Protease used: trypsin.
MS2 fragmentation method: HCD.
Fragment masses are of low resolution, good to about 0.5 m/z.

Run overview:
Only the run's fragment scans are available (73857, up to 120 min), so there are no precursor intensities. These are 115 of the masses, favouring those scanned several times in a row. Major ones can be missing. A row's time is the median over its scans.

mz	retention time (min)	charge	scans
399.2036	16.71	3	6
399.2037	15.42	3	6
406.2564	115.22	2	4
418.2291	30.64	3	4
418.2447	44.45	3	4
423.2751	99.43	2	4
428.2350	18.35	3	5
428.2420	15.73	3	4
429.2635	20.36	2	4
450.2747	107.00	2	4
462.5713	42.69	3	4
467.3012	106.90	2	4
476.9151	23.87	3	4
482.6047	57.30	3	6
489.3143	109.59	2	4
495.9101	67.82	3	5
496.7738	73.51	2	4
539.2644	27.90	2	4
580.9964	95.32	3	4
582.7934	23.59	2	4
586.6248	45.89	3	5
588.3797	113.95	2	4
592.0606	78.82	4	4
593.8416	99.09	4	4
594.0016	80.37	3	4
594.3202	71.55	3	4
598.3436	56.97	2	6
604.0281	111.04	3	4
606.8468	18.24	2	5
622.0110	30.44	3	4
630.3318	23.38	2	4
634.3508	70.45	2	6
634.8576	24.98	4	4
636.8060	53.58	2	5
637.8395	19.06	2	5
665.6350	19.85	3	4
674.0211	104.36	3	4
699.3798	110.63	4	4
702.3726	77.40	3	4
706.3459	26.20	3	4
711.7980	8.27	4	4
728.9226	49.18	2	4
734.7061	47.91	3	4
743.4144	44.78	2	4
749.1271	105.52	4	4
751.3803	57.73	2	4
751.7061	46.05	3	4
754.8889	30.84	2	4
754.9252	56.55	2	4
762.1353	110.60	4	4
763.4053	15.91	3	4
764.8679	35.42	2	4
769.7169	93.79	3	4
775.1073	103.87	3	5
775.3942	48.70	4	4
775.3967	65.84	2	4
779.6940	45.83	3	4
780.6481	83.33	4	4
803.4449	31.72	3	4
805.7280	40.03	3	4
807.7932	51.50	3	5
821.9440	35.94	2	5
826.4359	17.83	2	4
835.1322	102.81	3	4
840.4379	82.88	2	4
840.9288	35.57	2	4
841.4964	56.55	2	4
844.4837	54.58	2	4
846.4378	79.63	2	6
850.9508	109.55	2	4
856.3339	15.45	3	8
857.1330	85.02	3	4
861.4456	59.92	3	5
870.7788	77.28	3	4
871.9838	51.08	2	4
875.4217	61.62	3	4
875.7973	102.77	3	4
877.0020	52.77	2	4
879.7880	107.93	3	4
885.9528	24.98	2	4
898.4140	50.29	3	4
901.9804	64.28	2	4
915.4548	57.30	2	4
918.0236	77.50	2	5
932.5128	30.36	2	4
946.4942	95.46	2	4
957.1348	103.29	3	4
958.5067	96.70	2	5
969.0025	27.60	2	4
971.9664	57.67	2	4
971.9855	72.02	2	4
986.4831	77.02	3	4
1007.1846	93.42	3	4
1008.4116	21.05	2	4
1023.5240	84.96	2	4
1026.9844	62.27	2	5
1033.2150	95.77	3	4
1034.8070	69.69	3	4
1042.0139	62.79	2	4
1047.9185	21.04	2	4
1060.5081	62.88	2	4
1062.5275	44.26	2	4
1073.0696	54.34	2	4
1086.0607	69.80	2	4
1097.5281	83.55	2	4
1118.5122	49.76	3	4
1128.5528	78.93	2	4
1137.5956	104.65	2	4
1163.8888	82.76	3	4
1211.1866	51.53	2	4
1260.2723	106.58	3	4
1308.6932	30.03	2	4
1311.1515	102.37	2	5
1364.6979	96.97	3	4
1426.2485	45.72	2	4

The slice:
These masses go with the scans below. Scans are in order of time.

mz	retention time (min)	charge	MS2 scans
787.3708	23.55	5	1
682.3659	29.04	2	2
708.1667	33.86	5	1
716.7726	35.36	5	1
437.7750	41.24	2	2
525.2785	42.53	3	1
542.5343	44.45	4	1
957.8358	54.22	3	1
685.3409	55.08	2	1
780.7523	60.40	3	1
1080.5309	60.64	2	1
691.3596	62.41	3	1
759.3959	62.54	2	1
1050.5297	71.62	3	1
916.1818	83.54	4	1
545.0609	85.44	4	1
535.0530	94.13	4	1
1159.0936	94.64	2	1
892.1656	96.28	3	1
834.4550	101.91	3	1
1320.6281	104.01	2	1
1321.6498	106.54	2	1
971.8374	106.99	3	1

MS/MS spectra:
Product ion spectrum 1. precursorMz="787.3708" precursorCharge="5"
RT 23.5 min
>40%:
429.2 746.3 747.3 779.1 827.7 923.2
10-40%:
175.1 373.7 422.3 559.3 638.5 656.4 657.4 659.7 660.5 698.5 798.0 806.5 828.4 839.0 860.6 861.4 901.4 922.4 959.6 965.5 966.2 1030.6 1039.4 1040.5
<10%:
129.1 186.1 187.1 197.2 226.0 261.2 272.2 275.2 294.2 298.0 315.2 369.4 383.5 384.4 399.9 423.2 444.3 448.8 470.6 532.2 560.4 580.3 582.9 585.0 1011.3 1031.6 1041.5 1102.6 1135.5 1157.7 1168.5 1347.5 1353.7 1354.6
Suggested sequence: RPQYSNPPVQGEVM[+15.9949]EGADNQGAGEQGRPVRQNMYR picked at isotope +1
Estimated confidence: 0.35
Next best: RPQYSNPPVQ[+0.9840]GEVM[+15.9949]EGADNQGAGEQGRPVRQNMYR (prob. 0.20); RPQYSNPPVQGEVM[+15.9949]EGADNQGAGEQ[+0.9840]GRPVRQNMYR (prob. 0.10); RPQ[+0.9840]YSNPPVQGEVM[+15.9949]EGADNQGAGEQGRPVRQNMYR (prob. 0.05); another sequence or form (prob. 0.30)
Labelled peaks, taking the likeliest candidate: a1 129.1, y1 175.1, a2 226.0, b6^2 373.7, b7^2 422.3, y8^2 532.2, b6 746.3, b6 M+1 747.3, y22^3 827.7, y23^3 860.6, b8-H2O or y25^3 922.4, y26^3 965.5, y7 966.2, y28^3 1030.6, b9 1039.4, b9 M+1 1040.5, y20^2 1102.6, b12 1353.7, y24^2 1354.6

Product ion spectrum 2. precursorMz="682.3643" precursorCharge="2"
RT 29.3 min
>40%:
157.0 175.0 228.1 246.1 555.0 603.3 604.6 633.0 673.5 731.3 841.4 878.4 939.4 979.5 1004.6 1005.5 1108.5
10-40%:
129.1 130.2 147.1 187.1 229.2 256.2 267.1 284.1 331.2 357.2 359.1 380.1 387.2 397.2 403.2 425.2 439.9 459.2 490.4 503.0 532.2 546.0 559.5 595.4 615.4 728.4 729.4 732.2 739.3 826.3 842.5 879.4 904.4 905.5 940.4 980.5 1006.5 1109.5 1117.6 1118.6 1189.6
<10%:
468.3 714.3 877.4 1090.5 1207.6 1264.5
Suggested sequence: VGVETFKAEVER
Estimated confidence: 0.99
Labelled peaks: a2 129.1, b2 157.0, y1 175.0, a3 228.1, b3 256.2, a4 357.2, y3 403.2, y7^2 439.9, y8^2 490.4, y4 532.2, y9^2 555.0, b11^2 or y10-H2O^2 595.4, y5 603.3, y10^2 604.6, y11^2 633.0, p-H2O^2 673.5, y6-NH3 714.3, y6 731.3, y6 M+1 732.2, y7 878.4, y7 M+1 879.4, y8 979.5, y8 M+1 980.5, y9-H2O 1090.5, y9 1108.5, y9 M+1 1109.5, b11 1189.6, y10 1207.6, y11 1264.5

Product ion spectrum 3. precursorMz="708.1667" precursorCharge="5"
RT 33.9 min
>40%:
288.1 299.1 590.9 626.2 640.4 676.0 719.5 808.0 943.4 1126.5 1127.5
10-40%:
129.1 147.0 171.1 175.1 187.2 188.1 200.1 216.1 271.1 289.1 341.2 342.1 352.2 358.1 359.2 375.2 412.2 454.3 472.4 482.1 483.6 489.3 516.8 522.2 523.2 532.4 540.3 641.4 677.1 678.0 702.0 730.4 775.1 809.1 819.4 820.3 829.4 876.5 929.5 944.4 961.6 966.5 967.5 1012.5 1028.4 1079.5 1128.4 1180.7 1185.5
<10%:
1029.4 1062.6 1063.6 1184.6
Suggested sequence: NTTIPTKHSQVFSTAEDNQSAVTIHVLQGERK
Estimated confidence: 0.90
Labelled peaks: y1-H2O 129.1, y1 147.0, b2 216.1, b3-H2O 299.1, b4-H2O 412.2, y4 489.3, y9^2 540.3, y10^2 590.9, y11^2 640.4, y12^2 676.0, b12^2 678.0, y13^2 719.5, y6 730.4, b23^3 820.3, y7 829.4, b17^2 929.5, y8 966.5, y8 M+1 967.5, y9-NH3 1062.6, y9 1079.5, y10 1180.7

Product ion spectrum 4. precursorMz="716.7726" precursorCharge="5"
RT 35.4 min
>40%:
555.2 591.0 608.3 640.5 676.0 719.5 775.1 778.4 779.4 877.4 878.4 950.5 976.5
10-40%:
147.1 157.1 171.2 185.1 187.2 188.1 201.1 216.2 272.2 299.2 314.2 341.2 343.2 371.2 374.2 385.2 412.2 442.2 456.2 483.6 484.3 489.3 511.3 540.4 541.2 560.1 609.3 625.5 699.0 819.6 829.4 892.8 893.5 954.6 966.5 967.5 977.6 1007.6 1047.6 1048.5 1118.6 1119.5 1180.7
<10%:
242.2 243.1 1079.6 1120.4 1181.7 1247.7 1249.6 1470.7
Against scan 3, the neutral mass is about 43.03 Da heavier. Shared peaks include scan 3's y8, y9, y9^2, y10, y10^2, y11^2, y12^2 and y13^2.
Suggested sequence: NTTIPTK[+43.0058]HSQVFSTAEDNQSAVTIHVLQGERK
Estimated confidence: 0.60
Next best: another sequence or form (prob. 0.40)
Labelled peaks: y1 147.1, b2 216.2, b3-H2O 299.2, b4-H2O 412.2, y4 489.3, y9^2 540.4, y10^2 591.0, y11^2 640.5, y12^2 676.0, y13^2 719.5, y7 829.4, b16^2 893.5, y8 966.5, y8 M+1 967.5, y9 1079.6, y10 1180.7, y10 M+1 1181.7

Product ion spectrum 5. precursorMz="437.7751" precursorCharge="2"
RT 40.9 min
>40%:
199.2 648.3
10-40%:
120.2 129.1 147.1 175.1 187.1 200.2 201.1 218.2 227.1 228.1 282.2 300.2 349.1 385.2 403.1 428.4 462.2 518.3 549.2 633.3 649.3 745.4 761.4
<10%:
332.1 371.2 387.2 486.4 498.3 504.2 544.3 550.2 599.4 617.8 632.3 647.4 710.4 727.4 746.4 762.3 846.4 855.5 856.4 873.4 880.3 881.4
Suggested sequence: IIVSLMAK
Estimated confidence: 0.99
Labelled peaks: y1-H2O 129.1, y1 147.1, a2 199.2, y2-NH3 201.1, y2 218.2, b2 227.1, y3-NH3 332.1, y3 349.1, a4 385.2, y4 462.2, a5 498.3, y5 549.2, y5 M+1 550.2, y6 648.3, y6 M+1 649.3, b7-H2O 710.4, y7 761.4, y7 M+1 762.3

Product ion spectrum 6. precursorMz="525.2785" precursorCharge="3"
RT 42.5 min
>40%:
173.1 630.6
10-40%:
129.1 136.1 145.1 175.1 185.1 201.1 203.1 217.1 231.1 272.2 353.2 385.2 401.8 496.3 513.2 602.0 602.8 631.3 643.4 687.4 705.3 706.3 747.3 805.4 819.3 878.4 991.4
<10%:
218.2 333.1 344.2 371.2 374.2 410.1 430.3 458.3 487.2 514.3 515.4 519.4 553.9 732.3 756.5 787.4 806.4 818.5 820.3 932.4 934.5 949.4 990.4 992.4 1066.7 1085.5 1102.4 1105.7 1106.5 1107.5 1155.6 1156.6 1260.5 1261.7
Suggested sequence: SLIGPDGEQ[+0.9840]YKLPR
Estimated confidence: 0.95
Labelled peaks: imm. Y 136.1, a2 173.1, y1 175.1, b2 201.1, y2 272.2, b4-H2O 353.2, b4 371.2, y3 385.2, y8-H2O^2 487.2, y8^2 or y4-NH3 496.3, y4 513.2, p-H2O^3 519.4, y9^2 553.9, y10^2 602.0, y11^2 630.6, y12^2 687.4, y6-H2O 787.4, y6 805.4, y6 M+1 806.4, y7 934.5, y8 991.4, y8 M+1 992.4, y9 1106.5, y9 M+1 1107.5, y11 1260.5, y11 M+1 1261.7

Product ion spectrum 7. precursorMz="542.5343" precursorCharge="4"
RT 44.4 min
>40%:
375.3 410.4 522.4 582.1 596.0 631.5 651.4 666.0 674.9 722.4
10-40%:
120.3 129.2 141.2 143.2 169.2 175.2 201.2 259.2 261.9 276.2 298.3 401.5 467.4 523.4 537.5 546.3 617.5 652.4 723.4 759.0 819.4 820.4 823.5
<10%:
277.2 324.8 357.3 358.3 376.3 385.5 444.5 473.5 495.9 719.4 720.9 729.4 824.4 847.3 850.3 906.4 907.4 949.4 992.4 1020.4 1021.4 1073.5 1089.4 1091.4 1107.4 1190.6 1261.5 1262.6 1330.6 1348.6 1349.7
Suggested sequence: KIDSQRDFTVASPAEFVTR
Estimated confidence: 0.99
Labelled peaks: imm. F 120.3, y1 175.2, y2-NH3 259.2, y4^2 261.9, y2 276.2, y3-NH3 358.3, y3 375.3, y3 M+1 376.3, y7^2 410.4, b8^2 495.9, y4 522.4, y4 M+1 523.4, b9-H2O^2 537.5, b9^2 546.3, b10^2 596.0, b11^2 631.5, y5 651.4, y5 M+1 652.4, b12-H2O^2 666.0, b12^2 674.9, y6 722.4, b14^2 759.0, y7 819.4, y7 M+1 820.4, b15^2 823.5, y8 906.4, y8 M+1 907.4, y18^2 1020.4, b10 1190.6, b12 1348.6, b12 M+1 1349.7

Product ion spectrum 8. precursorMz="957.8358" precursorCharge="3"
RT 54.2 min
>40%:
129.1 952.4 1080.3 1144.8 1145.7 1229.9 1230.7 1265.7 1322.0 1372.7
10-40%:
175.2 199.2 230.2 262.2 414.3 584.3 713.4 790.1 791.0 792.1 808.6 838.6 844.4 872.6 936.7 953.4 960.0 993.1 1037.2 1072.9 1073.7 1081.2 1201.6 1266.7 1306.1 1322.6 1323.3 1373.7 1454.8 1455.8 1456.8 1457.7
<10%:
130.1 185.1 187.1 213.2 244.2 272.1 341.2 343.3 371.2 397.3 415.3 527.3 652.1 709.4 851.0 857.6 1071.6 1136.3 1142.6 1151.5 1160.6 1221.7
Suggested sequence: KTLAGLESSIQQGQQQLSELRANESR
Estimated confidence: 0.45
Next best: KTIAGLESSIQQGQQQLSELRANESR (prob. 0.45)
Mass alone cannot separate the I and L versions.
Labelled peaks, taking the likeliest candidate: y1 175.2, b2-NH3 213.2, b2 230.2, y2-H2O 244.2, y2 262.2, b3 343.3, b4-NH3 397.3, b4 414.3, b6 584.3, y11^2 652.1, b7 713.4, b22^3 790.1, y14^2 808.6, y15^2 872.6, y16^2 936.7, y17^2 993.1, y19^2 1080.3, y20^2 1144.8, y22^2 1229.9, b24^2 1306.1, y24^2 1322.0

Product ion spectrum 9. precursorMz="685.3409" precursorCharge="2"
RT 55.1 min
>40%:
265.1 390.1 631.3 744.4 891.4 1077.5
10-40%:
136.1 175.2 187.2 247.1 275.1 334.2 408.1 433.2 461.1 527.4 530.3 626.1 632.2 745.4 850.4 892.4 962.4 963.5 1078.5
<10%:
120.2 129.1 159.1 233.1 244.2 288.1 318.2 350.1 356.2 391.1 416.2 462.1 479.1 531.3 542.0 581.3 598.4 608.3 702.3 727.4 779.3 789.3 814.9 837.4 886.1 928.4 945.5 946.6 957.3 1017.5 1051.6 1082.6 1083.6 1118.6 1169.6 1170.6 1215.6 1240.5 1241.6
Suggested sequence: EYDAFITNQLR
Estimated confidence: 0.99
Labelled peaks: imm. F 120.2, imm. Y 136.1, y1 175.2, a2 265.1, b2-H2O 275.1, y2 288.1, b3-H2O 390.1, b3-H2O M+1 391.1, b3 408.1, y3 416.2, b4-H2O 461.1, b4 479.1, y4 530.3, y4 M+1 531.3, b5-H2O 608.3, b5 626.1, y5 631.3, y5 M+1 632.2, y6-NH3 727.4, y6 744.4, y6 M+1 745.4, y7 891.4, y7 M+1 892.4, y8-NH3 945.5, y8 962.4, y8 M+1 963.5, y9 1077.5, y9 M+1 1078.5, b9 1082.6, b9 M+1 1083.6

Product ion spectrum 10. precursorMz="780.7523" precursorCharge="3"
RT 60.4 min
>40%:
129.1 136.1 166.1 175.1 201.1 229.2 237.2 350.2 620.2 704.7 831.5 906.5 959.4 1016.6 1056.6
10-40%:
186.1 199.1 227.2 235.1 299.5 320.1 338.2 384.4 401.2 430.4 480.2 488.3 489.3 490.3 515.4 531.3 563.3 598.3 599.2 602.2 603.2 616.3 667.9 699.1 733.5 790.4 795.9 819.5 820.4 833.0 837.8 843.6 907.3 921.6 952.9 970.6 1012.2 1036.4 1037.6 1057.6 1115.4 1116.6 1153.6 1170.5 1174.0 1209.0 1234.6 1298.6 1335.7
Suggested sequence: VEATKFTEVGYVGKEVDSIIR
Estimated confidence: 0.99
Labelled peaks: imm. Y 136.1, y1 175.1, a2 201.1, b2 229.2, b4 401.2, y8^2 480.2, y4 488.3, y19^3 704.7, b15^2 820.4, y7 831.5, y15^2 833.0, b8 or y16^2 906.5, y8 959.4, y17^2 or b18^2 970.6, y9 1016.6, y19^2 1056.6, y12 1335.7

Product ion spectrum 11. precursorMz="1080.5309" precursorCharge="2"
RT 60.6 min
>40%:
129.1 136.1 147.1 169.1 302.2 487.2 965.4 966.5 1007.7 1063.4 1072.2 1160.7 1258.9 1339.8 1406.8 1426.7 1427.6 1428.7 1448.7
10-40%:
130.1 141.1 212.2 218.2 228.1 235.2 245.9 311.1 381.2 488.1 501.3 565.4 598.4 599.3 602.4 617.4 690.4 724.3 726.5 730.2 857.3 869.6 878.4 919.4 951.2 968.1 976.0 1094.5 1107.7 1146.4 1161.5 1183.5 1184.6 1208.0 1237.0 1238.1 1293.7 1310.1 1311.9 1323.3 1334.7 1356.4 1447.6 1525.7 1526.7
Suggested sequence: LGMMTTVSGVEMSRDLAYAK
Estimated confidence: 0.99
Labelled peaks: y1-H2O 129.1, imm. Y 136.1, y1 147.1, y2 218.2, b3 302.2, y3 381.2, y5 565.4, b6-H2O 617.4, b9 878.4, b19^2 1007.7, y10 1183.5, y10 M+1 1184.6, y12 1339.8, y13 1426.7, y13 M+1 1427.6, y14 1525.7, y14 M+1 1526.7

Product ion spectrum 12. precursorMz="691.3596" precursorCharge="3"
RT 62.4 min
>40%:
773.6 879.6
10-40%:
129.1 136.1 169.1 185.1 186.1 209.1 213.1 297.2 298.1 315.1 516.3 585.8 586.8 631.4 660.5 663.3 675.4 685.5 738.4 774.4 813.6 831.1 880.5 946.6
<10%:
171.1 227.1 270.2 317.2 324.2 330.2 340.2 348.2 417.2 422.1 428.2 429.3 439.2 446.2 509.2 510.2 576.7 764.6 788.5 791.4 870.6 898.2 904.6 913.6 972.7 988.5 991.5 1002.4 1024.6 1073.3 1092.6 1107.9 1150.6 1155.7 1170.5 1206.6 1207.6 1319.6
Suggested sequence: QGEPDPELNTSLKFVIER
Estimated confidence: 0.99
Labelled peaks: b2-NH3 169.1, y3^2 209.1, b3-H2O 297.2, b3 315.1, y3 417.2, b5-H2O 509.2, y4 516.3, y15^3 586.8, y11^2 660.5, y5 663.3, p-H2O^3 685.5, y13-H2O^2 764.6, y13^2 773.6, y6 791.4, y14^2 831.1, y15-H2O^2 870.6, y15^2 879.6, y7 904.6, y17^2 972.7, y8 991.5, y9 1092.6, y10 1206.6, y10 M+1 1207.6, y11 1319.6

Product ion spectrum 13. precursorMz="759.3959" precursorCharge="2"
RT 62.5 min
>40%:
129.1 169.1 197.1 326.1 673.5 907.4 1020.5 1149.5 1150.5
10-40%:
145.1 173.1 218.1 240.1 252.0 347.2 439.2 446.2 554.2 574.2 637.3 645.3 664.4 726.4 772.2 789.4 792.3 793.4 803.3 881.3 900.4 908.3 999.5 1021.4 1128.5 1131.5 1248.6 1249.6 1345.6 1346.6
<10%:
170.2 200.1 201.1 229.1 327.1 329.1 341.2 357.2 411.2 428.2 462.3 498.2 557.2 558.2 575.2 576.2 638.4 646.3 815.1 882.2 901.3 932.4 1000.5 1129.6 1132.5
Suggested sequence: ATPVELDFAQVEKA
Estimated confidence: 0.99
Labelled peaks: a2 145.1, b2 173.1, y2-H2O 200.1, y2-NH3 201.1, y2 218.1, b3-H2O 252.0, y3-H2O 329.1, a4 341.2, y3 347.2, y4-H2O 428.2, y4 446.2, b5 498.2, y5-NH3 557.2, y5 574.2, y6 645.3, y6 M+1 646.3, y12-H2O^2 664.4, y12^2 673.5, b7 726.4, y7 792.3, y7 M+1 793.4, y8 907.4, y8 M+1 908.3, y9 1020.5, y9 M+1 1021.4, y10-H2O 1131.5, y10 1149.5, y10 M+1 1150.5, y11 1248.6, y11 M+1 1249.6, y12 1345.6, y12 M+1 1346.6

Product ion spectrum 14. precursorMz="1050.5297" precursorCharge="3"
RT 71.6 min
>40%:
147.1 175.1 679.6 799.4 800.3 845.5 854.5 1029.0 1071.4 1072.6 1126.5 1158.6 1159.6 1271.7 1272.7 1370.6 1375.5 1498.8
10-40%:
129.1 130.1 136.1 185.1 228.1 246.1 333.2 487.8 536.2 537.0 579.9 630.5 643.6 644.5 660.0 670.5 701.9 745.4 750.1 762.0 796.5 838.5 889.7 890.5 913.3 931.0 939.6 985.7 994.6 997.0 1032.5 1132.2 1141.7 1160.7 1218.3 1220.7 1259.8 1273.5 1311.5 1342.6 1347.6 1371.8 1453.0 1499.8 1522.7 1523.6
Suggested sequence: SGEGM[+15.9949]GIRLDNASAFQGAVISPHYDSLLVK picked at isotope +1
Estimated confidence: 0.85
Next best: another sequence or form (prob. 0.15)
Labelled peaks: y1-H2O 129.1, imm. Y 136.1, y1 147.1, y2-H2O 228.1, y2 246.1, y8^2 487.8, y9^2 536.2, y10^2 579.9, y14^2 750.1, b15^2 762.0, b17-H2O^2 845.5, b17^2 854.5, b18^2 889.7, b19^2 939.6, b10 1032.5, y9 1071.4, y9 M+1 1072.6, y10 1158.6, y10 M+1 1159.6, y11 1271.7, y11 M+1 1272.7, a14 1347.6, y12 1370.6, y12 M+1 1371.8, b14 1375.5, y14 1498.8, y14 M+1 1499.8, b15 1522.7, b15 M+1 1523.6

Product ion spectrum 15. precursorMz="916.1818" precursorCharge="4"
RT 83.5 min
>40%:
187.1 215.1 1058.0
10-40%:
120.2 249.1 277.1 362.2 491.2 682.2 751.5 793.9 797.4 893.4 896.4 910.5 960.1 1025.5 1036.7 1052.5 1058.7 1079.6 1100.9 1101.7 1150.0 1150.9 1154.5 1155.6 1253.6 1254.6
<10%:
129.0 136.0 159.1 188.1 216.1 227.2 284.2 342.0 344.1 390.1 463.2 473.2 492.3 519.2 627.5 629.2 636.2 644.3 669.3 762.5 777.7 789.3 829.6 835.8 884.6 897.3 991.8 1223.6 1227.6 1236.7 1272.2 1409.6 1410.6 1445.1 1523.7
Suggested sequence: TLFEPGEM[+15.9949]VRVNDGPFADFNGVVEEVDYEKSR
Estimated confidence: 0.98
Labelled peaks: imm. F 120.2, imm. Y 136.0, a2 187.1, b2 215.1, b3-H2O 344.1, b3 362.2, a4 463.2, b4-H2O 473.2, b4 491.2, y4 519.2, y10^2 627.5, y5 682.2, y13^2 762.5, y6 797.4, y22^3 or b15^2 829.6, y14^2 835.8, a8 or y15^2 893.4, y7 896.4, y7 M+1 897.3, y8 1025.5, y28^3 1058.0, y19^2 1079.6, y29^3 1100.9, y30^3 1150.0, y9 1154.5, y10 1253.6, y12 1409.6, y13 1523.7

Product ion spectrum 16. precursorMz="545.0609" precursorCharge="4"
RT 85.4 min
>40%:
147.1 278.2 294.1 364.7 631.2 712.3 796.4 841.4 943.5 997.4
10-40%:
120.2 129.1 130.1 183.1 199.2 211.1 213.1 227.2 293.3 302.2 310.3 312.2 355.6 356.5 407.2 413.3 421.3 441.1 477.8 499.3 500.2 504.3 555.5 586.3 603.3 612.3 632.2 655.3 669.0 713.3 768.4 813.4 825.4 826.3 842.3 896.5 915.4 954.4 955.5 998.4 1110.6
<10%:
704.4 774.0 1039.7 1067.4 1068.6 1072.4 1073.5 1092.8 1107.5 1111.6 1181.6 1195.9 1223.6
Suggested sequence: [+42.0106]-SANKGMPILLLTALGTIEHR
Estimated confidence: 0.80
Next best: another sequence or form (prob. 0.20)
Labelled peaks: y2-H2O 294.1, y2 312.2, b7^2 364.7, y7^2 413.3, b8^2 421.3, y3 441.1, b9^2 477.8, y9^2 499.3, y11^2 612.3, b6 631.2, b6 M+1 632.2, y5 655.3, y12^2 669.0, y6 712.3, y6 M+1 713.3, y14^2 774.0, y7 825.4, y7 M+1 826.3, b8 841.4, b8 M+1 842.3, y8 896.5, b9 954.4, b9 M+1 955.5, y9 997.4, y9 M+1 998.4, b10 1067.4, b10 M+1 1068.6, y10 1110.6, y10 M+1 1111.6, y11 1223.6

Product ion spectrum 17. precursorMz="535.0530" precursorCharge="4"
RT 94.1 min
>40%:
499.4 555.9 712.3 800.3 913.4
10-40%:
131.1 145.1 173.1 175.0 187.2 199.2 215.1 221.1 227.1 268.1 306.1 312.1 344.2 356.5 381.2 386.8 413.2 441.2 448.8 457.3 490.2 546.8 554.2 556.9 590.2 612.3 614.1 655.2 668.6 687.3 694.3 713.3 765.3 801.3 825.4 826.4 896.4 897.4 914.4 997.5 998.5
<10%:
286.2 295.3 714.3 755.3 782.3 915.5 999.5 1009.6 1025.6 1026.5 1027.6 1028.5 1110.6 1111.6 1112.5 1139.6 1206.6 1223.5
Suggested sequence: SAN[+0.9840]KGMPILLLTALGTIEHR picked at isotope +1
Estimated confidence: 0.90
Labelled peaks: a2 131.1, y1 175.0, y3^2 or b5-H2O^2 221.1, y2 312.1, b7^2 344.2, y7^2 413.2, y3 441.2, y8^2 448.8, b9^2 457.3, y9^2 499.4, y10-H2O^2 546.8, y4 554.2, y10^2 555.9, b6 590.2, y5 655.2, y12^2 668.6, b7 687.3, y6-H2O 694.3, y6 712.3, y6 M+1 713.3, b8-H2O 782.3, b8 800.3, b8 M+1 801.3, y7 825.4, y7 M+1 826.4, y8 896.4, y8 M+1 897.4, b9 913.4, b9 M+1 914.4, y9 997.5, y9 M+1 998.5, b10 1026.5, b10 M+1 1027.6, y10 1110.6, y10 M+1 1111.6, b11 1139.6

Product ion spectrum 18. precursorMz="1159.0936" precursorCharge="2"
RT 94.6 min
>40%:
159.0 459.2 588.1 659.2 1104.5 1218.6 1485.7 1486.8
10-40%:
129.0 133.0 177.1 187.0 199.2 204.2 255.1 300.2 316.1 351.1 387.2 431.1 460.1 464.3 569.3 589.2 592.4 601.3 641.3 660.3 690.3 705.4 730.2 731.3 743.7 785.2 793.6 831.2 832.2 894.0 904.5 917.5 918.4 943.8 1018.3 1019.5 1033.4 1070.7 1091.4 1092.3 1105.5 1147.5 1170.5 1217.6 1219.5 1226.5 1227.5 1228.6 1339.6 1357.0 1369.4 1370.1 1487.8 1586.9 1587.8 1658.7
Suggested sequence: [+43.0058]-TEWEAATPAVAETPDIKLFGK
Estimated confidence: 0.85
Next best: another sequence or form (prob. 0.15)
Labelled peaks: y1-H2O 129.0, imm. W 159.0, y2-NH3 187.0, y2 204.2, y3 351.1, b3 460.1, y4 464.3, y5 592.4, y12^2 659.2, y6 705.4, b6 731.3, y8 917.5, y8 M+1 918.4, y10 1147.5, b11 1170.5, y11 1218.6, y11 M+1 1219.5, y14 1485.7, y14 M+1 1486.8, y15 1586.9, y15 M+1 1587.8

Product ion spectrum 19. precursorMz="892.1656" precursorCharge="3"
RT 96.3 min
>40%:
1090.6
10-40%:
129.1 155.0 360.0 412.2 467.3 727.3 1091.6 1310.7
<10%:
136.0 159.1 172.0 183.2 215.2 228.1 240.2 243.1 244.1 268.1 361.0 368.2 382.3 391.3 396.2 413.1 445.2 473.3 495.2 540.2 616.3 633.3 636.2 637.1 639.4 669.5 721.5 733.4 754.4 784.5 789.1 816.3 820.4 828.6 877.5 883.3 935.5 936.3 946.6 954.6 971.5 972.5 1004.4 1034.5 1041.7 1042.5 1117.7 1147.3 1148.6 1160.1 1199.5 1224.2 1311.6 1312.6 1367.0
Suggested sequence: AGVPGIPPN[+0.9840]STLVFDVELLDVKPAPK
Estimated confidence: 0.45
Next best: AGVPGIPPNSTLVFDVELLDVKPAPK picked at isotope +1 (prob. 0.35); another sequence or form (prob. 0.20)
A deamidated peptide is hard to tell from a heavier isotope of the unmodified one.
Labelled peaks, taking the likeliest candidate: b2 129.1, b3 228.1, y2 244.1, b5 382.3, y4 412.2, a6 467.3, b6 495.2, y5 540.2, y6 639.4, y7 754.4, y20^2 1090.6, y21^2 1147.3, y23^2 1224.2

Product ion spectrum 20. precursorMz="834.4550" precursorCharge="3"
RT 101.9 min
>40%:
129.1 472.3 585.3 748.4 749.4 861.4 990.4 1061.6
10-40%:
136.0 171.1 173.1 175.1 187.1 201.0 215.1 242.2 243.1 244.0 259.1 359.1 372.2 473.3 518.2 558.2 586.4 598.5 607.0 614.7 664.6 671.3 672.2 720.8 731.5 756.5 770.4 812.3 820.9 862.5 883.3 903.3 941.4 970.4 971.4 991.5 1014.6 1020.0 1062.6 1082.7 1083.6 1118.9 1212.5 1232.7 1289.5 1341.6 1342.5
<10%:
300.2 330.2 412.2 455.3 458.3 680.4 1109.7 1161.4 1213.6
Suggested sequence: LKGINEDLSLEEVAEIYLPLSR
Estimated confidence: 0.99
Labelled peaks: imm. Y 136.0, y1 175.1, b2 242.2, b4 412.2, y4 472.3, y4 M+1 473.3, y5 585.3, y5 M+1 586.4, b11^2 607.0, b12^2 671.3, b13^2 720.8, y6 748.4, y6 M+1 749.4, b14^2 756.5, b7 770.4, b15^2 820.9, y7 861.4, y7 M+1 862.5, b8 883.3, b9 970.4, b9 M+1 971.4, y8 990.4, y8 M+1 991.5, y9 1061.6, y9 M+1 1062.6, b10 1083.6, b11 1212.5, b11 M+1 1213.6, y11 1289.5, b12 1341.6, b12 M+1 1342.5

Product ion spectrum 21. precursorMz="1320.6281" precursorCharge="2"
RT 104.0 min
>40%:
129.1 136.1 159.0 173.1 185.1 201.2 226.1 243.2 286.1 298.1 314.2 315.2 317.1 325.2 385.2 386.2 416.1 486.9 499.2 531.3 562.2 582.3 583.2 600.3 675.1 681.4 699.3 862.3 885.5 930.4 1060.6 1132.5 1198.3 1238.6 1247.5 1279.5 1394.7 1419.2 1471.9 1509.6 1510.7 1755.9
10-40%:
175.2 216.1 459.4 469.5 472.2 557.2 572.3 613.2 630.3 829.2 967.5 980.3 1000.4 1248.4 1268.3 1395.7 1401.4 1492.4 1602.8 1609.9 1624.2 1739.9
Suggested sequence: SLIASQVWDMN[+0.9840]FDSDTNAIDVAVK
Estimated confidence: 0.85
Next best: another sequence or form (prob. 0.15)
Labelled peaks: y1-H2O 129.1, imm. W 159.0, a2 173.1, b2 201.2, a3 286.1, b3 314.2, y3 317.1, b4 385.2, y4 416.1, b5 472.2, y5 531.3, b6-H2O 582.3, b6 600.3, b7-H2O 681.4, b7 699.3, y8 829.2, b8 885.5, y9 930.4, b9 1000.4, y11 1132.5, y12 1247.5, y12 M+1 1248.4, y13 1394.7, y13 M+1 1395.7, y14 1509.6, y14 M+1 1510.7, y16 1755.9

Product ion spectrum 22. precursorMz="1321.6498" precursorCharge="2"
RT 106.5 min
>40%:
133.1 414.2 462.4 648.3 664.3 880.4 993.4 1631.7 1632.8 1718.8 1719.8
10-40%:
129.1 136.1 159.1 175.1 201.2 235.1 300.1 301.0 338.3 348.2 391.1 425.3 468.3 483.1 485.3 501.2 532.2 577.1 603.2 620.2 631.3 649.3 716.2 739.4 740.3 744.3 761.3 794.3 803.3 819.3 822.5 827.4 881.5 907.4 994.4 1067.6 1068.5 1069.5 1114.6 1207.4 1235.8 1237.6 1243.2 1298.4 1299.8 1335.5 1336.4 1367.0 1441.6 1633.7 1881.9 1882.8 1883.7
Suggested sequence: AYLNWLYSPQAQTIITDYYYR
Estimated confidence: 0.99
Labelled peaks: imm. Y 136.1, imm. W 159.1, y1 175.1, b2 235.1, y2 338.3, b3 348.2, b4 462.4, y3-H2O 483.1, y3 501.2, a5 620.2, b5-NH3 631.3, b5 648.3, b5 M+1 649.3, y4 664.3, b6-NH3 744.3, b6 761.3, y6 880.4, y6 M+1 881.5, b7-NH3 907.4, y7 993.4, y9 1207.4, y10 1335.5, y10 M+1 1336.4, y13 1631.7, y13 M+1 1632.8, y14 1718.8, y15 1881.9

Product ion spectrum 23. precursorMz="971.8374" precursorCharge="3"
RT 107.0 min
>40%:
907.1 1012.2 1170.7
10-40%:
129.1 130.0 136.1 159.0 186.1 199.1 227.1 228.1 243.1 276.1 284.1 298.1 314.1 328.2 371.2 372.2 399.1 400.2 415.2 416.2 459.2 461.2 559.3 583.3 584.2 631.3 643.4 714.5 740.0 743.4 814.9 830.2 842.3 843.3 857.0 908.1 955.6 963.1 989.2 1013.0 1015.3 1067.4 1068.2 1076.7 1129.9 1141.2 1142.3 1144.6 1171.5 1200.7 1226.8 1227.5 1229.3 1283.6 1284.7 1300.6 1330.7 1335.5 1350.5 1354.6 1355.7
Suggested sequence: ANQFLGMEPLPTFIANDVIKMPDVPR
Estimated confidence: 0.99
Labelled peaks: b2 186.1, b3 314.1, y3 371.2, b4 461.2, y5 583.3, y5 M+1 584.2, b6 631.3, y6 714.5, y7 842.3, y16^2 907.1, y8 955.6, y18^2 1012.2, y19^2 1076.7, y21^2 1170.7, y22^2 1227.5, y11 1283.6, y23^2 1300.6, y12 1354.6, y12 M+1 1355.7

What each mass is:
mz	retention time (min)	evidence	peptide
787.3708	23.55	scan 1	RPQYSNPPVQGEVM[+15.9949]EGADNQGAGEQGRPVRQNMYR picked at isotope +1 (only a guess)
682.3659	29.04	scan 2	VGVETFKAEVER
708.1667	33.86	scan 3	NTTIPTKHSQVFSTAEDNQSAVTIHVLQGERK
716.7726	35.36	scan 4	NTTIPTK[+43.0058]HSQVFSTAEDNQSAVTIHVLQGERK (uncertain)
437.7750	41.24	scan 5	IIVSLMAK
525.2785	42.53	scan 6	SLIGPDGEQ[+0.9840]YKLPR
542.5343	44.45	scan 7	KIDSQRDFTVASPAEFVTR
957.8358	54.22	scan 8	KTLAGLESSIQQGQQQLSELRANESR (I or L uncertain)
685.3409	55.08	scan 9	EYDAFITNQLR
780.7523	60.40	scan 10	VEATKFTEVGYVGKEVDSIIR
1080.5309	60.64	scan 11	LGMMTTVSGVEMSRDLAYAK
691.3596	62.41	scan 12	QGEPDPELNTSLKFVIER
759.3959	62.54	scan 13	ATPVELDFAQVEKA
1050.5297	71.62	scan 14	SGEGM[+15.9949]GIRLDNASAFQGAVISPHYDSLLVK picked at isotope +1
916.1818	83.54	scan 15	TLFEPGEM[+15.9949]VRVNDGPFADFNGVVEEVDYEKSR
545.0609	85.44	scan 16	[+42.0106]-SANKGMPILLLTALGTIEHR (uncertain)
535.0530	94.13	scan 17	SAN[+0.9840]KGMPILLLTALGTIEHR picked at isotope +1
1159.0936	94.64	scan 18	[+43.0058]-TEWEAATPAVAETPDIKLFGK
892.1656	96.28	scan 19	AGVPGIPPN[+0.9840]STLVFDVELLDVKPAPK (only a guess)
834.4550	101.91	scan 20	LKGINEDLSLEEVAEIYLPLSR
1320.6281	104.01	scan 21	SLIASQVWDMN[+0.9840]FDSDTNAIDVAVK
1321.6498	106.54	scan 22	AYLNWLYSPQAQTIITDYYYR
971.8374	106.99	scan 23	ANQFLGMEPLPTFIANDVIKMPDVPR